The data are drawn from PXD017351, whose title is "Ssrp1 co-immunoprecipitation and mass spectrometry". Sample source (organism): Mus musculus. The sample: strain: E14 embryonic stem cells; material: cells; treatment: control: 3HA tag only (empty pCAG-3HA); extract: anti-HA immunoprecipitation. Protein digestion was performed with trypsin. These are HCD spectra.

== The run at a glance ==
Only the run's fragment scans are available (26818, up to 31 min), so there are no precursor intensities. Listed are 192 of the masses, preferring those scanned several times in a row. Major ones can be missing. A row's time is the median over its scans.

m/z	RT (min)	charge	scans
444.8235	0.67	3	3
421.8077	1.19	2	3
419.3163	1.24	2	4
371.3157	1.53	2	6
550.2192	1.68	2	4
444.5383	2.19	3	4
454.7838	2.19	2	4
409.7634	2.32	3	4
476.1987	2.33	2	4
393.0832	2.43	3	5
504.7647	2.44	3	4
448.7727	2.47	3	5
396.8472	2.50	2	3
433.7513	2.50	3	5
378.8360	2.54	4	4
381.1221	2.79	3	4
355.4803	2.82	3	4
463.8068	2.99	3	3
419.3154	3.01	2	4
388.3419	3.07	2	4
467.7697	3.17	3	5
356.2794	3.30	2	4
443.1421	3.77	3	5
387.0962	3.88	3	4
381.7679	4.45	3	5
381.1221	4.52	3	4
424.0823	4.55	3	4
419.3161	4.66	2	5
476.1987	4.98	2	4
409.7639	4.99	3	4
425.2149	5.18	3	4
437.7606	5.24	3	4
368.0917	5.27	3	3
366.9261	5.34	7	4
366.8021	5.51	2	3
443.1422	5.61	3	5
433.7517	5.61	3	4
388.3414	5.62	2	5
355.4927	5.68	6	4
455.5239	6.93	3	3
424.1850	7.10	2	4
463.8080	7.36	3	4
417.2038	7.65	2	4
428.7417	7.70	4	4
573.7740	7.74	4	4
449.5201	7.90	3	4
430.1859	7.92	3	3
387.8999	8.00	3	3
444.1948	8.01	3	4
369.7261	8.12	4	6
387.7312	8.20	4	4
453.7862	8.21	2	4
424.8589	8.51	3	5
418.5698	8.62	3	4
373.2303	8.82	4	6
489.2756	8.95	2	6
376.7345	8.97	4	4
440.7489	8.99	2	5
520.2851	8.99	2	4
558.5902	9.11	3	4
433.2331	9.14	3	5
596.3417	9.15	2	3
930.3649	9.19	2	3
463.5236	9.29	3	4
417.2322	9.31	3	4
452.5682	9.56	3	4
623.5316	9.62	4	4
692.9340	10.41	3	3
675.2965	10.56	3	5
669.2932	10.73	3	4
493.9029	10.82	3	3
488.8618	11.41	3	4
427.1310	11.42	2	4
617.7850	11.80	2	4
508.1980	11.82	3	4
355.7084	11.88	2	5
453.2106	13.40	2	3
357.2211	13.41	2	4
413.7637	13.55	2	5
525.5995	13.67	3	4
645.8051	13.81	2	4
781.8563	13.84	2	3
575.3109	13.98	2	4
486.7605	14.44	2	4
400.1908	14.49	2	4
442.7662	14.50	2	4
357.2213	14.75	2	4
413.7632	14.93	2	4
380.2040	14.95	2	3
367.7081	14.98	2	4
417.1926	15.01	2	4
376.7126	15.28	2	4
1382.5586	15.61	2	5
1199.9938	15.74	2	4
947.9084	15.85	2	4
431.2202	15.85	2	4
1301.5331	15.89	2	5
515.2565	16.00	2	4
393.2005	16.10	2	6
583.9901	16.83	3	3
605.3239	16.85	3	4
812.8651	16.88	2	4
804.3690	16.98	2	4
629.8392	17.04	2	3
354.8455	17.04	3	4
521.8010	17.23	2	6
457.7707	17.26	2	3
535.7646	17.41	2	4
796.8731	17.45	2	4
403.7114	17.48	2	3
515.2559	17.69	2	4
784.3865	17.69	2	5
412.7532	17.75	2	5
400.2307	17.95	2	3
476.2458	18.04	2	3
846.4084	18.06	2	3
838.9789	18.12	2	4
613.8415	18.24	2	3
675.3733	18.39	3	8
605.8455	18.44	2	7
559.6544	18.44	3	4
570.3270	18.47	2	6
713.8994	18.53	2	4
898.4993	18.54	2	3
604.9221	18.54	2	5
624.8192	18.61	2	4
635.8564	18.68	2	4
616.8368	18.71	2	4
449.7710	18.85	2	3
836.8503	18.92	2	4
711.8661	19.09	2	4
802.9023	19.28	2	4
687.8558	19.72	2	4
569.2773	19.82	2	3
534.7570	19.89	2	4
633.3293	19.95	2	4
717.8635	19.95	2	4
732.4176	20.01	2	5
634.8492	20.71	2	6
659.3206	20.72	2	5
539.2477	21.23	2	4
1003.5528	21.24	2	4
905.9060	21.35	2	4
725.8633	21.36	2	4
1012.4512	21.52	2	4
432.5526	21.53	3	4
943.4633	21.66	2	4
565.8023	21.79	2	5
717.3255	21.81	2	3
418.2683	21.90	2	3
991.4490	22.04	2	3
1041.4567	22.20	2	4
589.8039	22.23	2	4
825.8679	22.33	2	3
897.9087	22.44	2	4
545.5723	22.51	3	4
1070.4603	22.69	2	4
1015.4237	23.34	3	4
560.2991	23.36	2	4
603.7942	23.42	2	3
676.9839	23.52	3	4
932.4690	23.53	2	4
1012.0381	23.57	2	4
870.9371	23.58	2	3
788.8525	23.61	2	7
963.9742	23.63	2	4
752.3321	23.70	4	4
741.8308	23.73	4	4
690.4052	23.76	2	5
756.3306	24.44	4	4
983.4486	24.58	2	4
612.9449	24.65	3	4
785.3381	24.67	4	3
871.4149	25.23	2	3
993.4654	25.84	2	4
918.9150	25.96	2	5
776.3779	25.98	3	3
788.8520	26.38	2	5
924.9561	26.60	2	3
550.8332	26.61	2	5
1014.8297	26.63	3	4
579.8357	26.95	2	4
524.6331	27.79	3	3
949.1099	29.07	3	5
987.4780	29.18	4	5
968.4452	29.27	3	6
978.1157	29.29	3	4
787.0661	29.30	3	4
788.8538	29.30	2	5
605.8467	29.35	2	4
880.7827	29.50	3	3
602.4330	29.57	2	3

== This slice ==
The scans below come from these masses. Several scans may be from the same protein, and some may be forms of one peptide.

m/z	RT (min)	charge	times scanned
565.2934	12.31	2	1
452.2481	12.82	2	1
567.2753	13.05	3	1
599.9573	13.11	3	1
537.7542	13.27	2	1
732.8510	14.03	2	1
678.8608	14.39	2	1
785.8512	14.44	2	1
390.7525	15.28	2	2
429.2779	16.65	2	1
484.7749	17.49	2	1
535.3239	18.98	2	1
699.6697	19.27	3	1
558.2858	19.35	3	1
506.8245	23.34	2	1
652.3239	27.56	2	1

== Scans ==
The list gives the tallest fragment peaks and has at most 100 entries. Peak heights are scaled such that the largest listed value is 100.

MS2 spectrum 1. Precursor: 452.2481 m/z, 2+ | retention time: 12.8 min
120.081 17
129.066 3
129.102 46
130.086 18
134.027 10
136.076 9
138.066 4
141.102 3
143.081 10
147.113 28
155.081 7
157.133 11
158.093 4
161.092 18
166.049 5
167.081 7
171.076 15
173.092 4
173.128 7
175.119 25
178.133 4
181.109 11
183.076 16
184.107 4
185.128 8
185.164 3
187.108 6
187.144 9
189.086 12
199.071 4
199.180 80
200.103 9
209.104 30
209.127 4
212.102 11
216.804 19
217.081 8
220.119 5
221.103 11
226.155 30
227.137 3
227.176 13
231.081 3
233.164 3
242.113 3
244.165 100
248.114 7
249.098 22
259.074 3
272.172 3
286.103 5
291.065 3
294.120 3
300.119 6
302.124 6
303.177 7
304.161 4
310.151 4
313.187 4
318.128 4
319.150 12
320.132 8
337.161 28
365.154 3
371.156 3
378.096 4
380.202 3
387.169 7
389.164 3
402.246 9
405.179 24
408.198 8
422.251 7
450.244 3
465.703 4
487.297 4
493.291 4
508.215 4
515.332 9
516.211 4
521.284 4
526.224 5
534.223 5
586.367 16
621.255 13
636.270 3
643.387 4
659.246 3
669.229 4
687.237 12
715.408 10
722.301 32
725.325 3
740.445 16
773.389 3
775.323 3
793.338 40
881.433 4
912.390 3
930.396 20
Fragment ions:
175.119,y1 +R
303.177,y2 +Q
402.246,y3 +V
515.332,y4 +L
586.367,y5 +A
715.408,y6 +E
189.086,b2 +TS
318.128,b3 +E
389.164,b4 +A
158.093,y1-NH3
171.076,b2-H2O
300.119,b3-H2O
371.156,b4-H2O
161.092,a2
Assignment: TSEALVQR (prob. 0.90)
Source protein: Spindle and centriole-associated protein 1 (Spice1, Q8C804)

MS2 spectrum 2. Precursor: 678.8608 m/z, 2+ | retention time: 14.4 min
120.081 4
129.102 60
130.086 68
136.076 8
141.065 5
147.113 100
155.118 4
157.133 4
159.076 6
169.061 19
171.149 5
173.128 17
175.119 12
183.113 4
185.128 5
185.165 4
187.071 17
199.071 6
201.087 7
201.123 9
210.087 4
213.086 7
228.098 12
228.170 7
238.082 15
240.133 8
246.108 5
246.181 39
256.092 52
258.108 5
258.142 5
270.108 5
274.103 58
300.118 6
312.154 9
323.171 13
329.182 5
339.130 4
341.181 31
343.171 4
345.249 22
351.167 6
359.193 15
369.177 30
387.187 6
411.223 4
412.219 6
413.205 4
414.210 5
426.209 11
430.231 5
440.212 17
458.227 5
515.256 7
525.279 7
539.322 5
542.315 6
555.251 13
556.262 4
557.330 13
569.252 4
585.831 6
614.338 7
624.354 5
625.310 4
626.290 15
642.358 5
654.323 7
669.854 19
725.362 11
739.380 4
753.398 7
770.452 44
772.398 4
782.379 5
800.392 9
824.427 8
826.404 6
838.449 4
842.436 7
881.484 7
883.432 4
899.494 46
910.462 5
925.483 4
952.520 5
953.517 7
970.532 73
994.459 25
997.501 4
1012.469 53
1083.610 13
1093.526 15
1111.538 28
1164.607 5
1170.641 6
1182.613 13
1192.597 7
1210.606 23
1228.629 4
Fragment ions:
147.113,y1 +K
246.181,y2 +V
345.249,y3 +V
557.330,y5 +PD
770.452,y7 +GR
899.494,y8 +E
970.532,y9 +A
1083.610,y10 +L
542.315,y10++
1170.641,y11 +S
585.831,y11++
614.338,y12++ +G
187.071,b2 +EG
274.103,b3 +S
387.187,b4 +L
458.227,b5 +A
800.392,b8 +EGR
1012.469,b10 +PD
1111.538,b11 +V
1210.606,b12 +V
129.102,y1-H2O
130.086,y1-NH3
228.170,y2-H2O
539.322,y5-H2O
881.484,y8-H2O
952.520,y9-H2O
169.061,b2-H2O
256.092,b3-H2O
369.177,b4-H2O
440.212,b5-H2O
569.252,b6-H2O
782.379,b8-H2O
994.459,b10-H2O
1093.526,b11-H2O
1192.597,b12-H2O
159.076,a2
246.108,a3
359.193,a4
430.231,a5
772.398,a8
1182.613,a12
669.854,precursor-H2O++
157.133,int(LA-CO)
173.128,int(SL-CO)
183.113,int(SL-H2O)
185.128,int(LA)
201.087,int(AE)
201.123,int(SL)
213.086,int(PD)
258.108,int(AEG)
312.154,int(PDV)
329.182,int(GSLA)
343.171,int(EGR)
411.223,int(PDVV)
414.210,int(AEGR)
426.209,int(GRPD)
Assignment: EGSLAEGRPDVVK (prob. 0.99)
Source protein: Breast cancer anti-estrogen resistance protein 3 homolog (Bcar3, Q9QZK2)

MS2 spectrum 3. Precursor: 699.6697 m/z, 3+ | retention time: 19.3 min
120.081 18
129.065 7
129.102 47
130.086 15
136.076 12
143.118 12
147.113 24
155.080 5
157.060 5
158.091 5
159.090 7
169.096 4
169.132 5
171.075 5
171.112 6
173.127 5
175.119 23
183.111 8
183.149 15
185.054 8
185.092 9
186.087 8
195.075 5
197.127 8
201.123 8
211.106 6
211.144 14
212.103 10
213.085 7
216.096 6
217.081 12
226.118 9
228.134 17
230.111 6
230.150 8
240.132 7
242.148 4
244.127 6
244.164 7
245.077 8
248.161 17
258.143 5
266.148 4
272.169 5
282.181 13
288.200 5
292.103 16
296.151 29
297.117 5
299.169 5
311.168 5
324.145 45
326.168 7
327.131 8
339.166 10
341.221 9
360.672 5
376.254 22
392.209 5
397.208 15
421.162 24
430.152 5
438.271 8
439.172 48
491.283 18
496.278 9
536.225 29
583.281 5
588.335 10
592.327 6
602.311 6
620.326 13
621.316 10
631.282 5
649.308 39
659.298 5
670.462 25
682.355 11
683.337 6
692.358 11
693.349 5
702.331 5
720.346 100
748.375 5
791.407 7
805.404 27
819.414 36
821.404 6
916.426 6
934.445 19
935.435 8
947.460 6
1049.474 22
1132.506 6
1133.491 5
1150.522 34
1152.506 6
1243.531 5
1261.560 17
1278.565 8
Fragment ions:
147.113,y1 +K
248.161,y2 +T
376.254,y3 +K
491.283,y4 +D
620.326,y5 +E
805.404,y7 +GQ
934.445,y8 +E
1049.474,y9 +D
1150.522,y10 +T
324.145,b2 +HW
439.172,b3 +D
536.225,b4 +P
649.308,b5 +L
720.346,b6 +A
360.672,b6++
819.414,b7 +V
129.102,y1-H2O
130.086,y1-NH3
230.150,y2-H2O
602.311,y5-H2O
1132.506,y10-H2O
1133.491,y10-NH3
1261.560,y11-NH3
631.282,y11-NH3++
821.404,y15-NH3++
421.162,b3-H2O
702.331,b6-H2O
296.151,a2
621.316,a5
143.118,int(AV-CO)
158.091,int(GQ-CO)
171.112,int(AV)
183.149,int(PL-CO)
185.092,int(DP-CO)
186.087,int(GQ)
211.144,int(PL)
212.103,int(QT-H2O)
213.085,int(DP)
217.081,int(TD)
228.134,int(VQ)
230.111,int(QT)
244.127,int(DK)
245.077,int(DE)
282.181,int(PLA)
299.169,int(AVQ)
397.208,int(DPLA)
159.090,immonium W
Assignment: HWDPLAVQTDEGQEDKTK (prob. 0.99)
Source protein: Breast cancer anti-estrogen resistance protein 3 homolog (Bcar3, Q9QZK2)

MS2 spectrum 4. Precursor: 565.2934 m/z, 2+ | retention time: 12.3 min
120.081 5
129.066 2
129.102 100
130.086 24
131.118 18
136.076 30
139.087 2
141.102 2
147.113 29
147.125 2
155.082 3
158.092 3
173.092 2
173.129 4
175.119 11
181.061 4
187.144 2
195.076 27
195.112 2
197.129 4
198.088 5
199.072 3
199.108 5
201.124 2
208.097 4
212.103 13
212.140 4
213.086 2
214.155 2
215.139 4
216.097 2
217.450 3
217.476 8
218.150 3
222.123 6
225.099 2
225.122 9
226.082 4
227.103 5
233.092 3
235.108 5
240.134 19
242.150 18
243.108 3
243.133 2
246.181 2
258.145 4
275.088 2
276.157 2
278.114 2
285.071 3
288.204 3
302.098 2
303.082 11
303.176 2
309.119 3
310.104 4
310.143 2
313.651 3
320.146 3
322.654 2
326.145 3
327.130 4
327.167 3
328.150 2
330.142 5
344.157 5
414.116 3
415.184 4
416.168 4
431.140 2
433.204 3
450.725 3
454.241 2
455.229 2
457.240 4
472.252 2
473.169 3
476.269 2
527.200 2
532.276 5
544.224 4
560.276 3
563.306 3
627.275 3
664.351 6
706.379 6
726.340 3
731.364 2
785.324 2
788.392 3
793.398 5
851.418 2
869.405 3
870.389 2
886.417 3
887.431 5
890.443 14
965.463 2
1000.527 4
Fragment ions:
147.113,y1 +K
276.157,y2 +E
476.269,y4 +SL
563.306,y5 +S
664.351,y6 +T
793.398,y7 +E
890.443,y8 +P
240.134,b2 +[Gln->pyro-Glu]-QK
129.102,y1-H2O
130.086,y1-NH3
258.145,y2-H2O
1000.527,y9-H2O
222.123,b2-H2O
965.463,b9-H2O
212.140,a2
328.150,int(PET)
415.184,int(PETS)
Assignment: [Gln->pyro-Glu]-QKPETSSLEK (prob. 0.99)
Source protein: Spindle and centriole-associated protein 1 (Spice1, Q8C804)

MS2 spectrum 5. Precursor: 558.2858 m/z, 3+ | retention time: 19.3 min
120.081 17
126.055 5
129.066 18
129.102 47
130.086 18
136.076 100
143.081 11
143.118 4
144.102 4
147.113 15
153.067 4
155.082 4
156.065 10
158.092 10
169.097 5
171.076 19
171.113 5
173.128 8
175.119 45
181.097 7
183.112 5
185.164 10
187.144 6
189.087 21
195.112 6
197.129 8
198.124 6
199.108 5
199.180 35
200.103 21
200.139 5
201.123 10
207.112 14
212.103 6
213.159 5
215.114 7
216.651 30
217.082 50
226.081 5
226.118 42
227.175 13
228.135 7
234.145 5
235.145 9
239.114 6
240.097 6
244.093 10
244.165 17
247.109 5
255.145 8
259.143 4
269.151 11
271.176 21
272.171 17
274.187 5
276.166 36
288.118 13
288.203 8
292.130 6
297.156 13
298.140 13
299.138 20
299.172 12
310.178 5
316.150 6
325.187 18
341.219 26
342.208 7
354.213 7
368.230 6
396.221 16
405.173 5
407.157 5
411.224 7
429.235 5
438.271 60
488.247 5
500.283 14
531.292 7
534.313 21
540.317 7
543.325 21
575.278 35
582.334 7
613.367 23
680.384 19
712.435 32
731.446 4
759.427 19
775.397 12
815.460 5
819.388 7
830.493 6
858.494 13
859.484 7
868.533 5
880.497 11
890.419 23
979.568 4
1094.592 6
Fragment ions:
175.119,y1 +R
272.171,y2 +P
543.325,y5 +GTL
680.384,y6 +H
880.497,y8 +SI
979.568,y9 +V
1094.592,y10 +D
217.082,b2 +TD
288.118,b3 +A
158.092,y1-NH3
255.145,y2-NH3
368.230,y3-NH3
235.145,y4-NH3++
189.087,a2
407.157,int(YQD)
136.076,immonium Y
Assignment: TDAYQDVSIHGTLPR (prob. 0.90)
Source protein: Breast cancer anti-estrogen resistance protein 3 homolog (Bcar3, Q9QZK2)

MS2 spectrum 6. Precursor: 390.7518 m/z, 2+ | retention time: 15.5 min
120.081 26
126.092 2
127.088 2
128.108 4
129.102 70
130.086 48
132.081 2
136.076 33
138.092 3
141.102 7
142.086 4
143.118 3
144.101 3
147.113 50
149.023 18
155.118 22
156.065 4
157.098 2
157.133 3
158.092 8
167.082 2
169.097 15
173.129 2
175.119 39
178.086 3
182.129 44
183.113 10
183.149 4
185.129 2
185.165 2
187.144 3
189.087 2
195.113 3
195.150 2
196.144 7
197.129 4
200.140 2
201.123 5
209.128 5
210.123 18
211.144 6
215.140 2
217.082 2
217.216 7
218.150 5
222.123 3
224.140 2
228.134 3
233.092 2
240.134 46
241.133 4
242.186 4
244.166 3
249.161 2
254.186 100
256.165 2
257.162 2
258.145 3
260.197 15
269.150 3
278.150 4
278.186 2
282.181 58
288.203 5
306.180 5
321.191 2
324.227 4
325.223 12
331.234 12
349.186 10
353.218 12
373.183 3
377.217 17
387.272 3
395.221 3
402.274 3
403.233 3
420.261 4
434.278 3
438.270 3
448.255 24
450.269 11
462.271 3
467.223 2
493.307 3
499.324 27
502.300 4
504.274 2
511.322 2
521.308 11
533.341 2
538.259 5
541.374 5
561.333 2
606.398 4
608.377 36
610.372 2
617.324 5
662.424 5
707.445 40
Fragment ions:
147.113,y1 +K
218.150,y2 +A
331.234,y3 +L
541.374,y5 +PL
240.134,b2 +[Gln->pyro-Glu]-QK
450.269,b4 +PL
282.181,b5++ +L
129.102,y1-H2O
130.086,y1-NH3
200.140,y2-H2O
201.123,y2-NH3
222.123,b2-H2O
324.227,int(PLL)
Assignment: [Gln->pyro-Glu]-QKPLLAK (prob. 0.85)
Source protein: Spindle and centriole-associated protein 1 (Spice1, Q8C804) (or a close relative)

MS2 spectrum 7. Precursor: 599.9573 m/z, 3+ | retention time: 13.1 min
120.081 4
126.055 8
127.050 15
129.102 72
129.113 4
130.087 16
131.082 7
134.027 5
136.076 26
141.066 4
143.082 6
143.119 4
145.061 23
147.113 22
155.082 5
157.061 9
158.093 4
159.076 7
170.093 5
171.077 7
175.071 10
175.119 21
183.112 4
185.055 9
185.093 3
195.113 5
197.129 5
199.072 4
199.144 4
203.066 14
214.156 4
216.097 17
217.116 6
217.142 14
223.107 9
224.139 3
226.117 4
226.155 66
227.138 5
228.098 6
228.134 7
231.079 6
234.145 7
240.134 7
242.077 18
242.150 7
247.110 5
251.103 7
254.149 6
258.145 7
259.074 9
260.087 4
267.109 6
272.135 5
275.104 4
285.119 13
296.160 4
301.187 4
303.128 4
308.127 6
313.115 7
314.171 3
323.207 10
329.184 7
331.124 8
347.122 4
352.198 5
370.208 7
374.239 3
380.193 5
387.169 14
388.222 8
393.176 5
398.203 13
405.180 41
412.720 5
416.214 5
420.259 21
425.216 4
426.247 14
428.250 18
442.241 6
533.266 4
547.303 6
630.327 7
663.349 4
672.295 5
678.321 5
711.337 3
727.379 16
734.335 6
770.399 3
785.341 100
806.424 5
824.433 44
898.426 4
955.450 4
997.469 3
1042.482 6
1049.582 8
Fragment ions:
147.113,y1 +K
308.127,y2 +C[+58.0055]
405.180,y3 +P
630.327,y5 +PK
727.379,y6 +P
824.433,y7 +P
412.720,y7++
1049.582,y9 +PK
145.061,b2 +GS
260.087,b3 +D
347.122,b4 +S
129.102,y1-H2O
130.087,y1-NH3
387.169,y3-H2O
127.050,b2-H2O
242.077,b3-H2O
313.115,int(DSQ-H2O)
323.207,int(PKP)
329.184,int(SQL)
331.124,int(DSQ)
420.259,int(PKPP)
Assignment: GSDSQLC[+58.0055]PKPPPKPC[+58.0055]K (prob. 0.90)
Source protein: Breast cancer anti-estrogen resistance protein 3 homolog (Bcar3, Q9QZK2)

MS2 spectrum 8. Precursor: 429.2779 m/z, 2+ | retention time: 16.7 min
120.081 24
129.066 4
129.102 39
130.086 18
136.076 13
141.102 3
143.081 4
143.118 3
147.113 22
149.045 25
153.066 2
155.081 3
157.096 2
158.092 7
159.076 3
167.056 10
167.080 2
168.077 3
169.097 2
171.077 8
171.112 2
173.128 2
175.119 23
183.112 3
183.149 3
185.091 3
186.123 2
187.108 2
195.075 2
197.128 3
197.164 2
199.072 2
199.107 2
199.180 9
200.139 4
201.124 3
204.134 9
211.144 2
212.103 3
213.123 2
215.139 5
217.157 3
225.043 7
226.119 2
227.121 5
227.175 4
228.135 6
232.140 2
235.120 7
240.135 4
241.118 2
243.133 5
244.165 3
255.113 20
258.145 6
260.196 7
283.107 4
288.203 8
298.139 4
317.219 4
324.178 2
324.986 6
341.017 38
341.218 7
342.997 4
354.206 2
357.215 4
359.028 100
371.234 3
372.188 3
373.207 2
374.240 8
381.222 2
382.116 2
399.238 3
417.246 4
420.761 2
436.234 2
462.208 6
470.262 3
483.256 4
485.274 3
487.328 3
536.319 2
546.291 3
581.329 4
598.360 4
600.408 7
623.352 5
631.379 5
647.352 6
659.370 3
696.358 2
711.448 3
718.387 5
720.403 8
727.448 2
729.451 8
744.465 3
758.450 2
Fragment ions:
147.113,y1 +K
260.196,y2 +I
374.240,y3 +N
487.328,y4 +I
244.165,y4++
600.408,y5 +L
729.451,y6 +E
258.145,b2 +KE
371.234,b3 +L
598.360,b5 +IN
711.448,b6 +I
129.102,y1-H2O
130.086,y1-NH3
357.215,y3-NH3
240.135,b2-H2O
241.118,b2-NH3
354.206,b3-NH3
581.329,b5-NH3
420.761,precursor-NH3++
Assignment: KELINIK (prob. 0.98)
Source protein: DNA repair protein RAD51 homolog 1 (Rad51, Q08297) (or a close relative)

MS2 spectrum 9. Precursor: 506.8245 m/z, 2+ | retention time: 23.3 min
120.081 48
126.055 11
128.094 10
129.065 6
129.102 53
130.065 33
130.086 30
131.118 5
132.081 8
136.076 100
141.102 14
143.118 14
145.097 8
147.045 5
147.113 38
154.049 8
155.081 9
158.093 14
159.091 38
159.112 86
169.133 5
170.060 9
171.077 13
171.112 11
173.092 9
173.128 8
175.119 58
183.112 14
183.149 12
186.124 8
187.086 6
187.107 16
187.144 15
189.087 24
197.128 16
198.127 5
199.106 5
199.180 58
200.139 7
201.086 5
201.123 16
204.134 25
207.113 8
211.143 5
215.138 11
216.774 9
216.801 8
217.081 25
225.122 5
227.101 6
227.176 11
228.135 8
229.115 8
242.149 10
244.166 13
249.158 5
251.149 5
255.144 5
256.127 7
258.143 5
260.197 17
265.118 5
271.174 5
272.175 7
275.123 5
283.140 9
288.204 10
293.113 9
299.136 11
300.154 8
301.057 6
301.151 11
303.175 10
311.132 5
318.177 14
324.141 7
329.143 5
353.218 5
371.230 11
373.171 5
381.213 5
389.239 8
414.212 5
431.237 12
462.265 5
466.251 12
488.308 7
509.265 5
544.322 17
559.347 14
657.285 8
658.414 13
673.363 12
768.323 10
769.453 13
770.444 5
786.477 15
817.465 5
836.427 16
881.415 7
Fragment ions:
147.113,y1 +K
260.197,y2 +L
389.239,y3 +E
488.308,y4 +V
559.347,y5 +A
658.414,y6 +V
786.477,y7 +Q
227.176,b2 +II
129.102,y1-H2O
130.086,y1-NH3
371.230,y3-H2O
271.174,y5-H2O++
769.453,y7-NH3
199.180,a2
Assignment: IIQVAVELK (prob. 0.99)
Source protein: Breast cancer anti-estrogen resistance protein 3 homolog (Bcar3, Q9QZK2)

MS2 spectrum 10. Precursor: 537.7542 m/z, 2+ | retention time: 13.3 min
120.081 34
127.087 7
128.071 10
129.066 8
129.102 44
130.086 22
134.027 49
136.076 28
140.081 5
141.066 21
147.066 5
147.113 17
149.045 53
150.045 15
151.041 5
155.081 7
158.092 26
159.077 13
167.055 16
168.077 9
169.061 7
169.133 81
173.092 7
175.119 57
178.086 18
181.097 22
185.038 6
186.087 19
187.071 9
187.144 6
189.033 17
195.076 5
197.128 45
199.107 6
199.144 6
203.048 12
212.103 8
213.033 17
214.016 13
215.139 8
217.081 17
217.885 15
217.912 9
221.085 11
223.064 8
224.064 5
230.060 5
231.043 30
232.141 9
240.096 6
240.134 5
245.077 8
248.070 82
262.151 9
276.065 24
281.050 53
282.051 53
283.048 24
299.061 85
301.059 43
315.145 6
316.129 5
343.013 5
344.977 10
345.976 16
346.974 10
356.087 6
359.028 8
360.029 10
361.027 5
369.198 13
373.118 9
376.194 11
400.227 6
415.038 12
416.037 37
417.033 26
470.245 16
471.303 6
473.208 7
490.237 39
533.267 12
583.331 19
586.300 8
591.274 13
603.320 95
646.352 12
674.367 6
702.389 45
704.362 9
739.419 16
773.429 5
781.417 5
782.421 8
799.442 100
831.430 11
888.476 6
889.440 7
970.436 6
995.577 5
Fragment ions:
175.119,y1 +R
262.151,y2 +S
376.194,y3 +N
490.237,y4 +N
603.320,y5 +I
702.389,y6 +V
799.442,y7 +P
400.227,y7++
276.065,b2 +NC[+58.0055]
373.118,b3 +P
158.092,y1-NH3
473.208,y4-NH3
586.300,y5-NH3
782.421,y7-NH3
356.087,b3-NH3
248.070,a2
Assignment: NC[+58.0055]PVINNSR (prob. 0.90)
Source protein: Spindle and centriole-associated protein 1 (Spice1, Q8C804)

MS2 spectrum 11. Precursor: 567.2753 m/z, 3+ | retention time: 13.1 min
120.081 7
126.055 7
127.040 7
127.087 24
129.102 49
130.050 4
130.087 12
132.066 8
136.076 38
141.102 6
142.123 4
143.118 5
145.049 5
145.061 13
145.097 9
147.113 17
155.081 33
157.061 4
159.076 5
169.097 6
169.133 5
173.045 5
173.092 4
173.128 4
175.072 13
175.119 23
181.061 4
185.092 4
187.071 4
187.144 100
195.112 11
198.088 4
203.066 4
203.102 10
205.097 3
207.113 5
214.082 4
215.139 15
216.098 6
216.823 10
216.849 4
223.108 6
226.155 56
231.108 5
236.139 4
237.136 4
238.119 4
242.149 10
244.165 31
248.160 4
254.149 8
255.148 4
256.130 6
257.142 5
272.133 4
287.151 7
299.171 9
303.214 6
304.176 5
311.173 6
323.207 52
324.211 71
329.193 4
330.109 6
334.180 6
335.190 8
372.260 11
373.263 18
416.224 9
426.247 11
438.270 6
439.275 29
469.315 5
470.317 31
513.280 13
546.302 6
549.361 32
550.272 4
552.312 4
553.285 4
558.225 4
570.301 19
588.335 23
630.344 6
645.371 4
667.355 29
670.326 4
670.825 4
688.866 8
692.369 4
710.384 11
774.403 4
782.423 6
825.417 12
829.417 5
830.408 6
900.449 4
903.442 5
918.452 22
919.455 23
Fragment ions:
147.113,y1 +K
303.214,y2 +R
546.302,y4 +QD
645.371,y5 +V
782.423,y6 +H
670.326,y11++
145.061,b2 +SG
129.102,y1-H2O
130.087,y1-NH3
214.082,b3-H2O
670.825,y11++ isotope
Assignment: SGSQPAC[+58.0055]LDHVQDRK as its M+1 isotope (prob. 0.60)
Source protein: Breast cancer anti-estrogen resistance protein 3 homolog (Bcar3, Q9QZK2), if the peptide is right

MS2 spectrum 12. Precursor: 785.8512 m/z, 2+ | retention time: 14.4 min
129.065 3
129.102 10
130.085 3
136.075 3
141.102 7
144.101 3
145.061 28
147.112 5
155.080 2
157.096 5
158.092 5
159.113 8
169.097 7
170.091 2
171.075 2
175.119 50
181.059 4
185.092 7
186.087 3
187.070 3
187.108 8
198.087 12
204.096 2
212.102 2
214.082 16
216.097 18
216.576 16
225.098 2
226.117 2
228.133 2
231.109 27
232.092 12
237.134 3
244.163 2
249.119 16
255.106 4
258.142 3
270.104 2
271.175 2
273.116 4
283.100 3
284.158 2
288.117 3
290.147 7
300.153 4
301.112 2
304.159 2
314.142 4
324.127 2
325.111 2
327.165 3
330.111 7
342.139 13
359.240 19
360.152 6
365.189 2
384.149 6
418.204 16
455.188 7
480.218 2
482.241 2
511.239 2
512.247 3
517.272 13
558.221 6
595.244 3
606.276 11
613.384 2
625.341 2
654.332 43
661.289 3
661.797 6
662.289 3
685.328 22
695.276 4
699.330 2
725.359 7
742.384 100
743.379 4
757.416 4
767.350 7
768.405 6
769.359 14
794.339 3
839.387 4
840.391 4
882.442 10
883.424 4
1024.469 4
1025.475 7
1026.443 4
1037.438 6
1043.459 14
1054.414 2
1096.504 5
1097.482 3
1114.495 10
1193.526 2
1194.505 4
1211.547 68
Fragment ions:
175.119,y1 +R
290.147,y2 +D
418.204,y3 +Q
517.272,y4 +V
654.332,y5 +H
769.359,y6 +D
882.442,y7 +L
1043.459,y8 +C[+58.0055]
1114.495,y9 +A
1211.547,y10 +P
606.276,y10++
145.061,b2 +SG
232.092,b3 +S
360.152,b4 +Q
158.092,y1-NH3
273.116,y2-NH3
1193.526,y10-H2O
661.797,y11-NH3++
214.082,b3-H2O
342.139,b4-H2O
204.096,a3
141.102,int(PA-CO)
169.097,int(PA)
198.087,int(SQ-H2O)
216.097,int(SQ)
226.117,int(QP)
228.133,int(VQ)
237.134,int(HV)
330.111,int(PAC[+58.0055])
480.218,int(DHVQ)
558.221,int(PAC[+58.0055]LD)
Assignment: SGSQPAC[+58.0055]LDHVQDR (prob. 0.90)
Source protein: Breast cancer anti-estrogen resistance protein 3 homolog (Bcar3, Q9QZK2)

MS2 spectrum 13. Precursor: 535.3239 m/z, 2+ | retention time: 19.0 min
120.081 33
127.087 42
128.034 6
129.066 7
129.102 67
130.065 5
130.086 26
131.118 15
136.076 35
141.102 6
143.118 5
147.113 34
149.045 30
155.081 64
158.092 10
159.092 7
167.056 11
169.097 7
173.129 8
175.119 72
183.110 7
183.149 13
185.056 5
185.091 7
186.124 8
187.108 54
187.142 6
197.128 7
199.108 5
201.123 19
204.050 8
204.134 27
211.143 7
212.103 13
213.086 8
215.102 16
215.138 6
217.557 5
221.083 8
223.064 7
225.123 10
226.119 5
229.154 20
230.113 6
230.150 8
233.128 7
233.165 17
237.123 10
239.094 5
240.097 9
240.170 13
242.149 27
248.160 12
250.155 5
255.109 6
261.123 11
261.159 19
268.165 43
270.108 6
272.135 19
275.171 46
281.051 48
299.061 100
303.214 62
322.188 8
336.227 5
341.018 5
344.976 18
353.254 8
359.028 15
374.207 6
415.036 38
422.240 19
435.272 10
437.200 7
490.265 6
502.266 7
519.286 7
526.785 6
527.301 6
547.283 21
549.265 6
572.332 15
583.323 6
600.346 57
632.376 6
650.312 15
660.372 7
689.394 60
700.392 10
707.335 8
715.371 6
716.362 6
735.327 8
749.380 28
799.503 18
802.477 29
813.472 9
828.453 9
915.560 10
Fragment ions:
175.119,y1 +R
303.214,y2 +K
519.286,y4 +TD
632.376,y5 +I
689.394,y6 +G
802.477,y7 +L
915.560,y8 +L
155.081,b2 +GP
268.165,b3 +L
158.092,y1-NH3
502.266,y4-NH3
250.155,b3-H2O
127.087,a2
240.170,a3
Assignment: GPLLGITDKR (prob. 0.99)
Source protein: Aprataxin and PNK-like factor (Aplf, Q9D842)

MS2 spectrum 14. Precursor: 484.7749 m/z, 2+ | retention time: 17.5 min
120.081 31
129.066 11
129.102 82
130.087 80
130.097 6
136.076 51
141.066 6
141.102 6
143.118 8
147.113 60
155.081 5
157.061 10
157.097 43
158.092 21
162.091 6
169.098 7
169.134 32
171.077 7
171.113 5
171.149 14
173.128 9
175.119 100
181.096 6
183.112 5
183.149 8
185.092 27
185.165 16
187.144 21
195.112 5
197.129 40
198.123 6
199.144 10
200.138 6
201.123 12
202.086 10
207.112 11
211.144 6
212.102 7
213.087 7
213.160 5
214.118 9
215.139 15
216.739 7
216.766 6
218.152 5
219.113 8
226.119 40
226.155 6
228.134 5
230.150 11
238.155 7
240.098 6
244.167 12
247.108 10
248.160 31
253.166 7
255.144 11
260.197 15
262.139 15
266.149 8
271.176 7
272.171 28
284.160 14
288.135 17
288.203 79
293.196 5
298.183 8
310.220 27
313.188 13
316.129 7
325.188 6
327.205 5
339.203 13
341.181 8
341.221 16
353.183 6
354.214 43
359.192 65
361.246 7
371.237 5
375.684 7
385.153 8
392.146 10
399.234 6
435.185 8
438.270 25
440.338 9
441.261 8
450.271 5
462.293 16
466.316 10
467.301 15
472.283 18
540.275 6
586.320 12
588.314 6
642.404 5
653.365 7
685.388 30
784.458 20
Fragment ions:
147.113,y1 +K
262.139,y2 +D
359.192,y3 +P
586.320,y5 +NL
685.388,y6 +V
784.458,y7 +V
441.261,y8++ +P
185.092,b2 +SP
284.160,b3 +V
129.102,y1-H2O
130.087,y1-NH3
341.181,y3-H2O
266.149,b3-H2O
157.097,a2
313.188,int(VVN)
325.188,int(NLP)
327.205,int(VNL)
Assignment: SPVVNLPDK (prob. 0.99)
Source protein: Aprataxin and PNK-like factor (Aplf, Q9D842)

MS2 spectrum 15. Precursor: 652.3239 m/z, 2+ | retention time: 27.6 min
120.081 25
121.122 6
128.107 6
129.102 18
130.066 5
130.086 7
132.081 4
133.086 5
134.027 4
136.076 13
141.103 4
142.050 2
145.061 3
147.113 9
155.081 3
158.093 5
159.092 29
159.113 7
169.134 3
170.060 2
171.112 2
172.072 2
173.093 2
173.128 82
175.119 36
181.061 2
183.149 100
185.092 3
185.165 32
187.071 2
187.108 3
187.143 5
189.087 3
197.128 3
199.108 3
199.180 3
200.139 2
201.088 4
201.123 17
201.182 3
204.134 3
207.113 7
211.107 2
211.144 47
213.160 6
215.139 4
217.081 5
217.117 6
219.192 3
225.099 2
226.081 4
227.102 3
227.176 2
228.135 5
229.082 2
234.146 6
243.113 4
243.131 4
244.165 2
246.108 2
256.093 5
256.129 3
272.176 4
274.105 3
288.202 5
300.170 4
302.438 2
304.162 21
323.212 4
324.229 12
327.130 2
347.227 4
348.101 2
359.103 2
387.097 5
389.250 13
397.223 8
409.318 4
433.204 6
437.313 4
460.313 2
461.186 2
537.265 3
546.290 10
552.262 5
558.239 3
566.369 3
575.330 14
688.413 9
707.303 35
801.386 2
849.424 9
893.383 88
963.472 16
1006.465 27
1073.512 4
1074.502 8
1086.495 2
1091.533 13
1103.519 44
Fragment ions:
175.119,y1 +R
304.162,y2 +E
433.204,y3 +E
546.290,y4 +L
707.303,y5 +C[+58.0055]
893.383,y6 +W
1006.465,y7 +L
1103.519,y8 +P
552.262,y8++
201.123,b2 +TV
158.093,y1-NH3
1086.495,y8-NH3
173.128,a2
169.134,int(VP-CO)
183.149,int(PL-CO)
197.128,int(VP)
211.144,int(PL)
272.176,int(LW-CO)
300.170,int(LW)
348.101,int(WC[+58.0055])
397.223,int(PLW)
461.186,int(LWC[+58.0055])
558.239,int(PLWC[+58.0055])
159.092,immonium W
Assignment: TVPLWC[+58.0055]LEER (prob. 0.90)
Source protein: Breast cancer anti-estrogen resistance protein 3 homolog (Bcar3, Q9QZK2)

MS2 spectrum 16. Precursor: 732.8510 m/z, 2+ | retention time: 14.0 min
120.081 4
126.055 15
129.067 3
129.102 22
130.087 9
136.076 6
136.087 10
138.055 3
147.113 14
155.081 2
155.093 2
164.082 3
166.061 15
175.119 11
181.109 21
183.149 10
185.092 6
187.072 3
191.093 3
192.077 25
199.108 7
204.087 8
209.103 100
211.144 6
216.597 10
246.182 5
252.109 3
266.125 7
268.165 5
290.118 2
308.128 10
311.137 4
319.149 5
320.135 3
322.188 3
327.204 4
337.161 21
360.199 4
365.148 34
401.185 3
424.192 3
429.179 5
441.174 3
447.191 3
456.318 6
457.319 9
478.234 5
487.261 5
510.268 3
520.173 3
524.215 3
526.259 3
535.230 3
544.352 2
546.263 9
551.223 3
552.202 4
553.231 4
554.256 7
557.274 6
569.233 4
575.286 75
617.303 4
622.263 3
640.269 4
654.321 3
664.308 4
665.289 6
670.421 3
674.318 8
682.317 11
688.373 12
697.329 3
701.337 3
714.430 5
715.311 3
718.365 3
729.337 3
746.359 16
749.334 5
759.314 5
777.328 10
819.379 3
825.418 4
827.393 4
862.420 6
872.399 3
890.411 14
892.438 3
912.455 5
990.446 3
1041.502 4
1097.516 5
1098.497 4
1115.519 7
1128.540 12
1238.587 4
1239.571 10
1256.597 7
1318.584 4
Fragment ions:
147.113,y1 +K
308.128,y2 +C[+58.0055]
365.148,y3 +G
478.234,y4 +I
575.286,y5 +P
688.373,y6 +L
912.455,y8 +SH
1041.502,y9 +E
1128.540,y10 +S
1256.597,y11 +Q
697.329,y12++ +H
209.103,b2 +AH
337.161,b3 +Q
424.192,b4 +S
553.231,b5 +E
640.269,b6 +S
777.328,b7 +H
890.411,b8 +L
1318.584,b12
129.102,y1-H2O
130.087,y1-NH3
290.118,y2-H2O
1238.587,y11-H2O
1239.571,y11-NH3
191.093,b2-H2O
319.149,b3-H2O
320.135,b3-NH3
535.230,b5-H2O
622.263,b6-H2O
759.314,b7-H2O
872.399,b8-H2O
181.109,a2
749.334,a7
862.420,a8
183.149,int(LP-CO)
211.144,int(LP)
266.125,int(HQ)
268.165,int(PIG)
429.179,int(PIGC[+58.0055])
441.174,int(SESH)
Assignment: AHQSESHLPIGC[+58.0055]K (prob. 0.90)
Source protein: Breast cancer anti-estrogen resistance protein 3 homolog (Bcar3, Q9QZK2)

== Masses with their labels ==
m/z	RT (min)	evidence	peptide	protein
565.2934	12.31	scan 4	[Gln->pyro-Glu]-QKPETSSLEK	Spice1
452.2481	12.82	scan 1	TSEALVQR	Spice1
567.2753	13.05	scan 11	SGSQPAC[+58.0055]LDHVQDRK as its M+1 isotope (uncertain)	Bcar3, if the peptide is right
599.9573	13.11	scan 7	GSDSQLC[+58.0055]PKPPPKPC[+58.0055]K	Bcar3
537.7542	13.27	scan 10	NC[+58.0055]PVINNSR	Spice1
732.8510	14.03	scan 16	AHQSESHLPIGC[+58.0055]K	Bcar3
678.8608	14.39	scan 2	EGSLAEGRPDVVK	Bcar3
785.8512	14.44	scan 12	SGSQPAC[+58.0055]LDHVQDR	Bcar3
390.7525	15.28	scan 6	[Gln->pyro-Glu]-QKPLLAK	Spice1 (or a close relative)
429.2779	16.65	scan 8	KELINIK	Rad51 (or a close relative)
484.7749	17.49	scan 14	SPVVNLPDK	Aplf
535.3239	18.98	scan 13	GPLLGITDKR	Aplf
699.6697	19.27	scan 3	HWDPLAVQTDEGQEDKTK	Bcar3
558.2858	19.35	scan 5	TDAYQDVSIHGTLPR	Bcar3
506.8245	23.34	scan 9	IIQVAVELK	Bcar3
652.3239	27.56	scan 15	TVPLWC[+58.0055]LEER	Bcar3

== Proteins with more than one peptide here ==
- Scans 1, 4, 6 and 10: 4 peptides of Spindle and centriole-associated protein 1 (Spice1, Q8C804). These scans cover residues 79-88, 292-298, 454-462 and 662-669 of its 860 residues. 1 of the peptides could also come from a close relative.
- Scans 2, 3, 5, 7, 9, 12, 15 and 16: 8 peptides of Breast cancer anti-estrogen resistance protein 3 homolog (Bcar3, Q9QZK2). These scans cover residues 39-53, 250-259, 269-281, 310-323, 330-342, 389-404, 481-498 and 625-633 of its 820 residues. Scan 11 may belong here too.
- Scans 13 and 14: 2 peptides of Aprataxin and PNK-like factor (Aplf, Q9D842). These scans cover residues 28-37 and 131-139 of its 499 residues.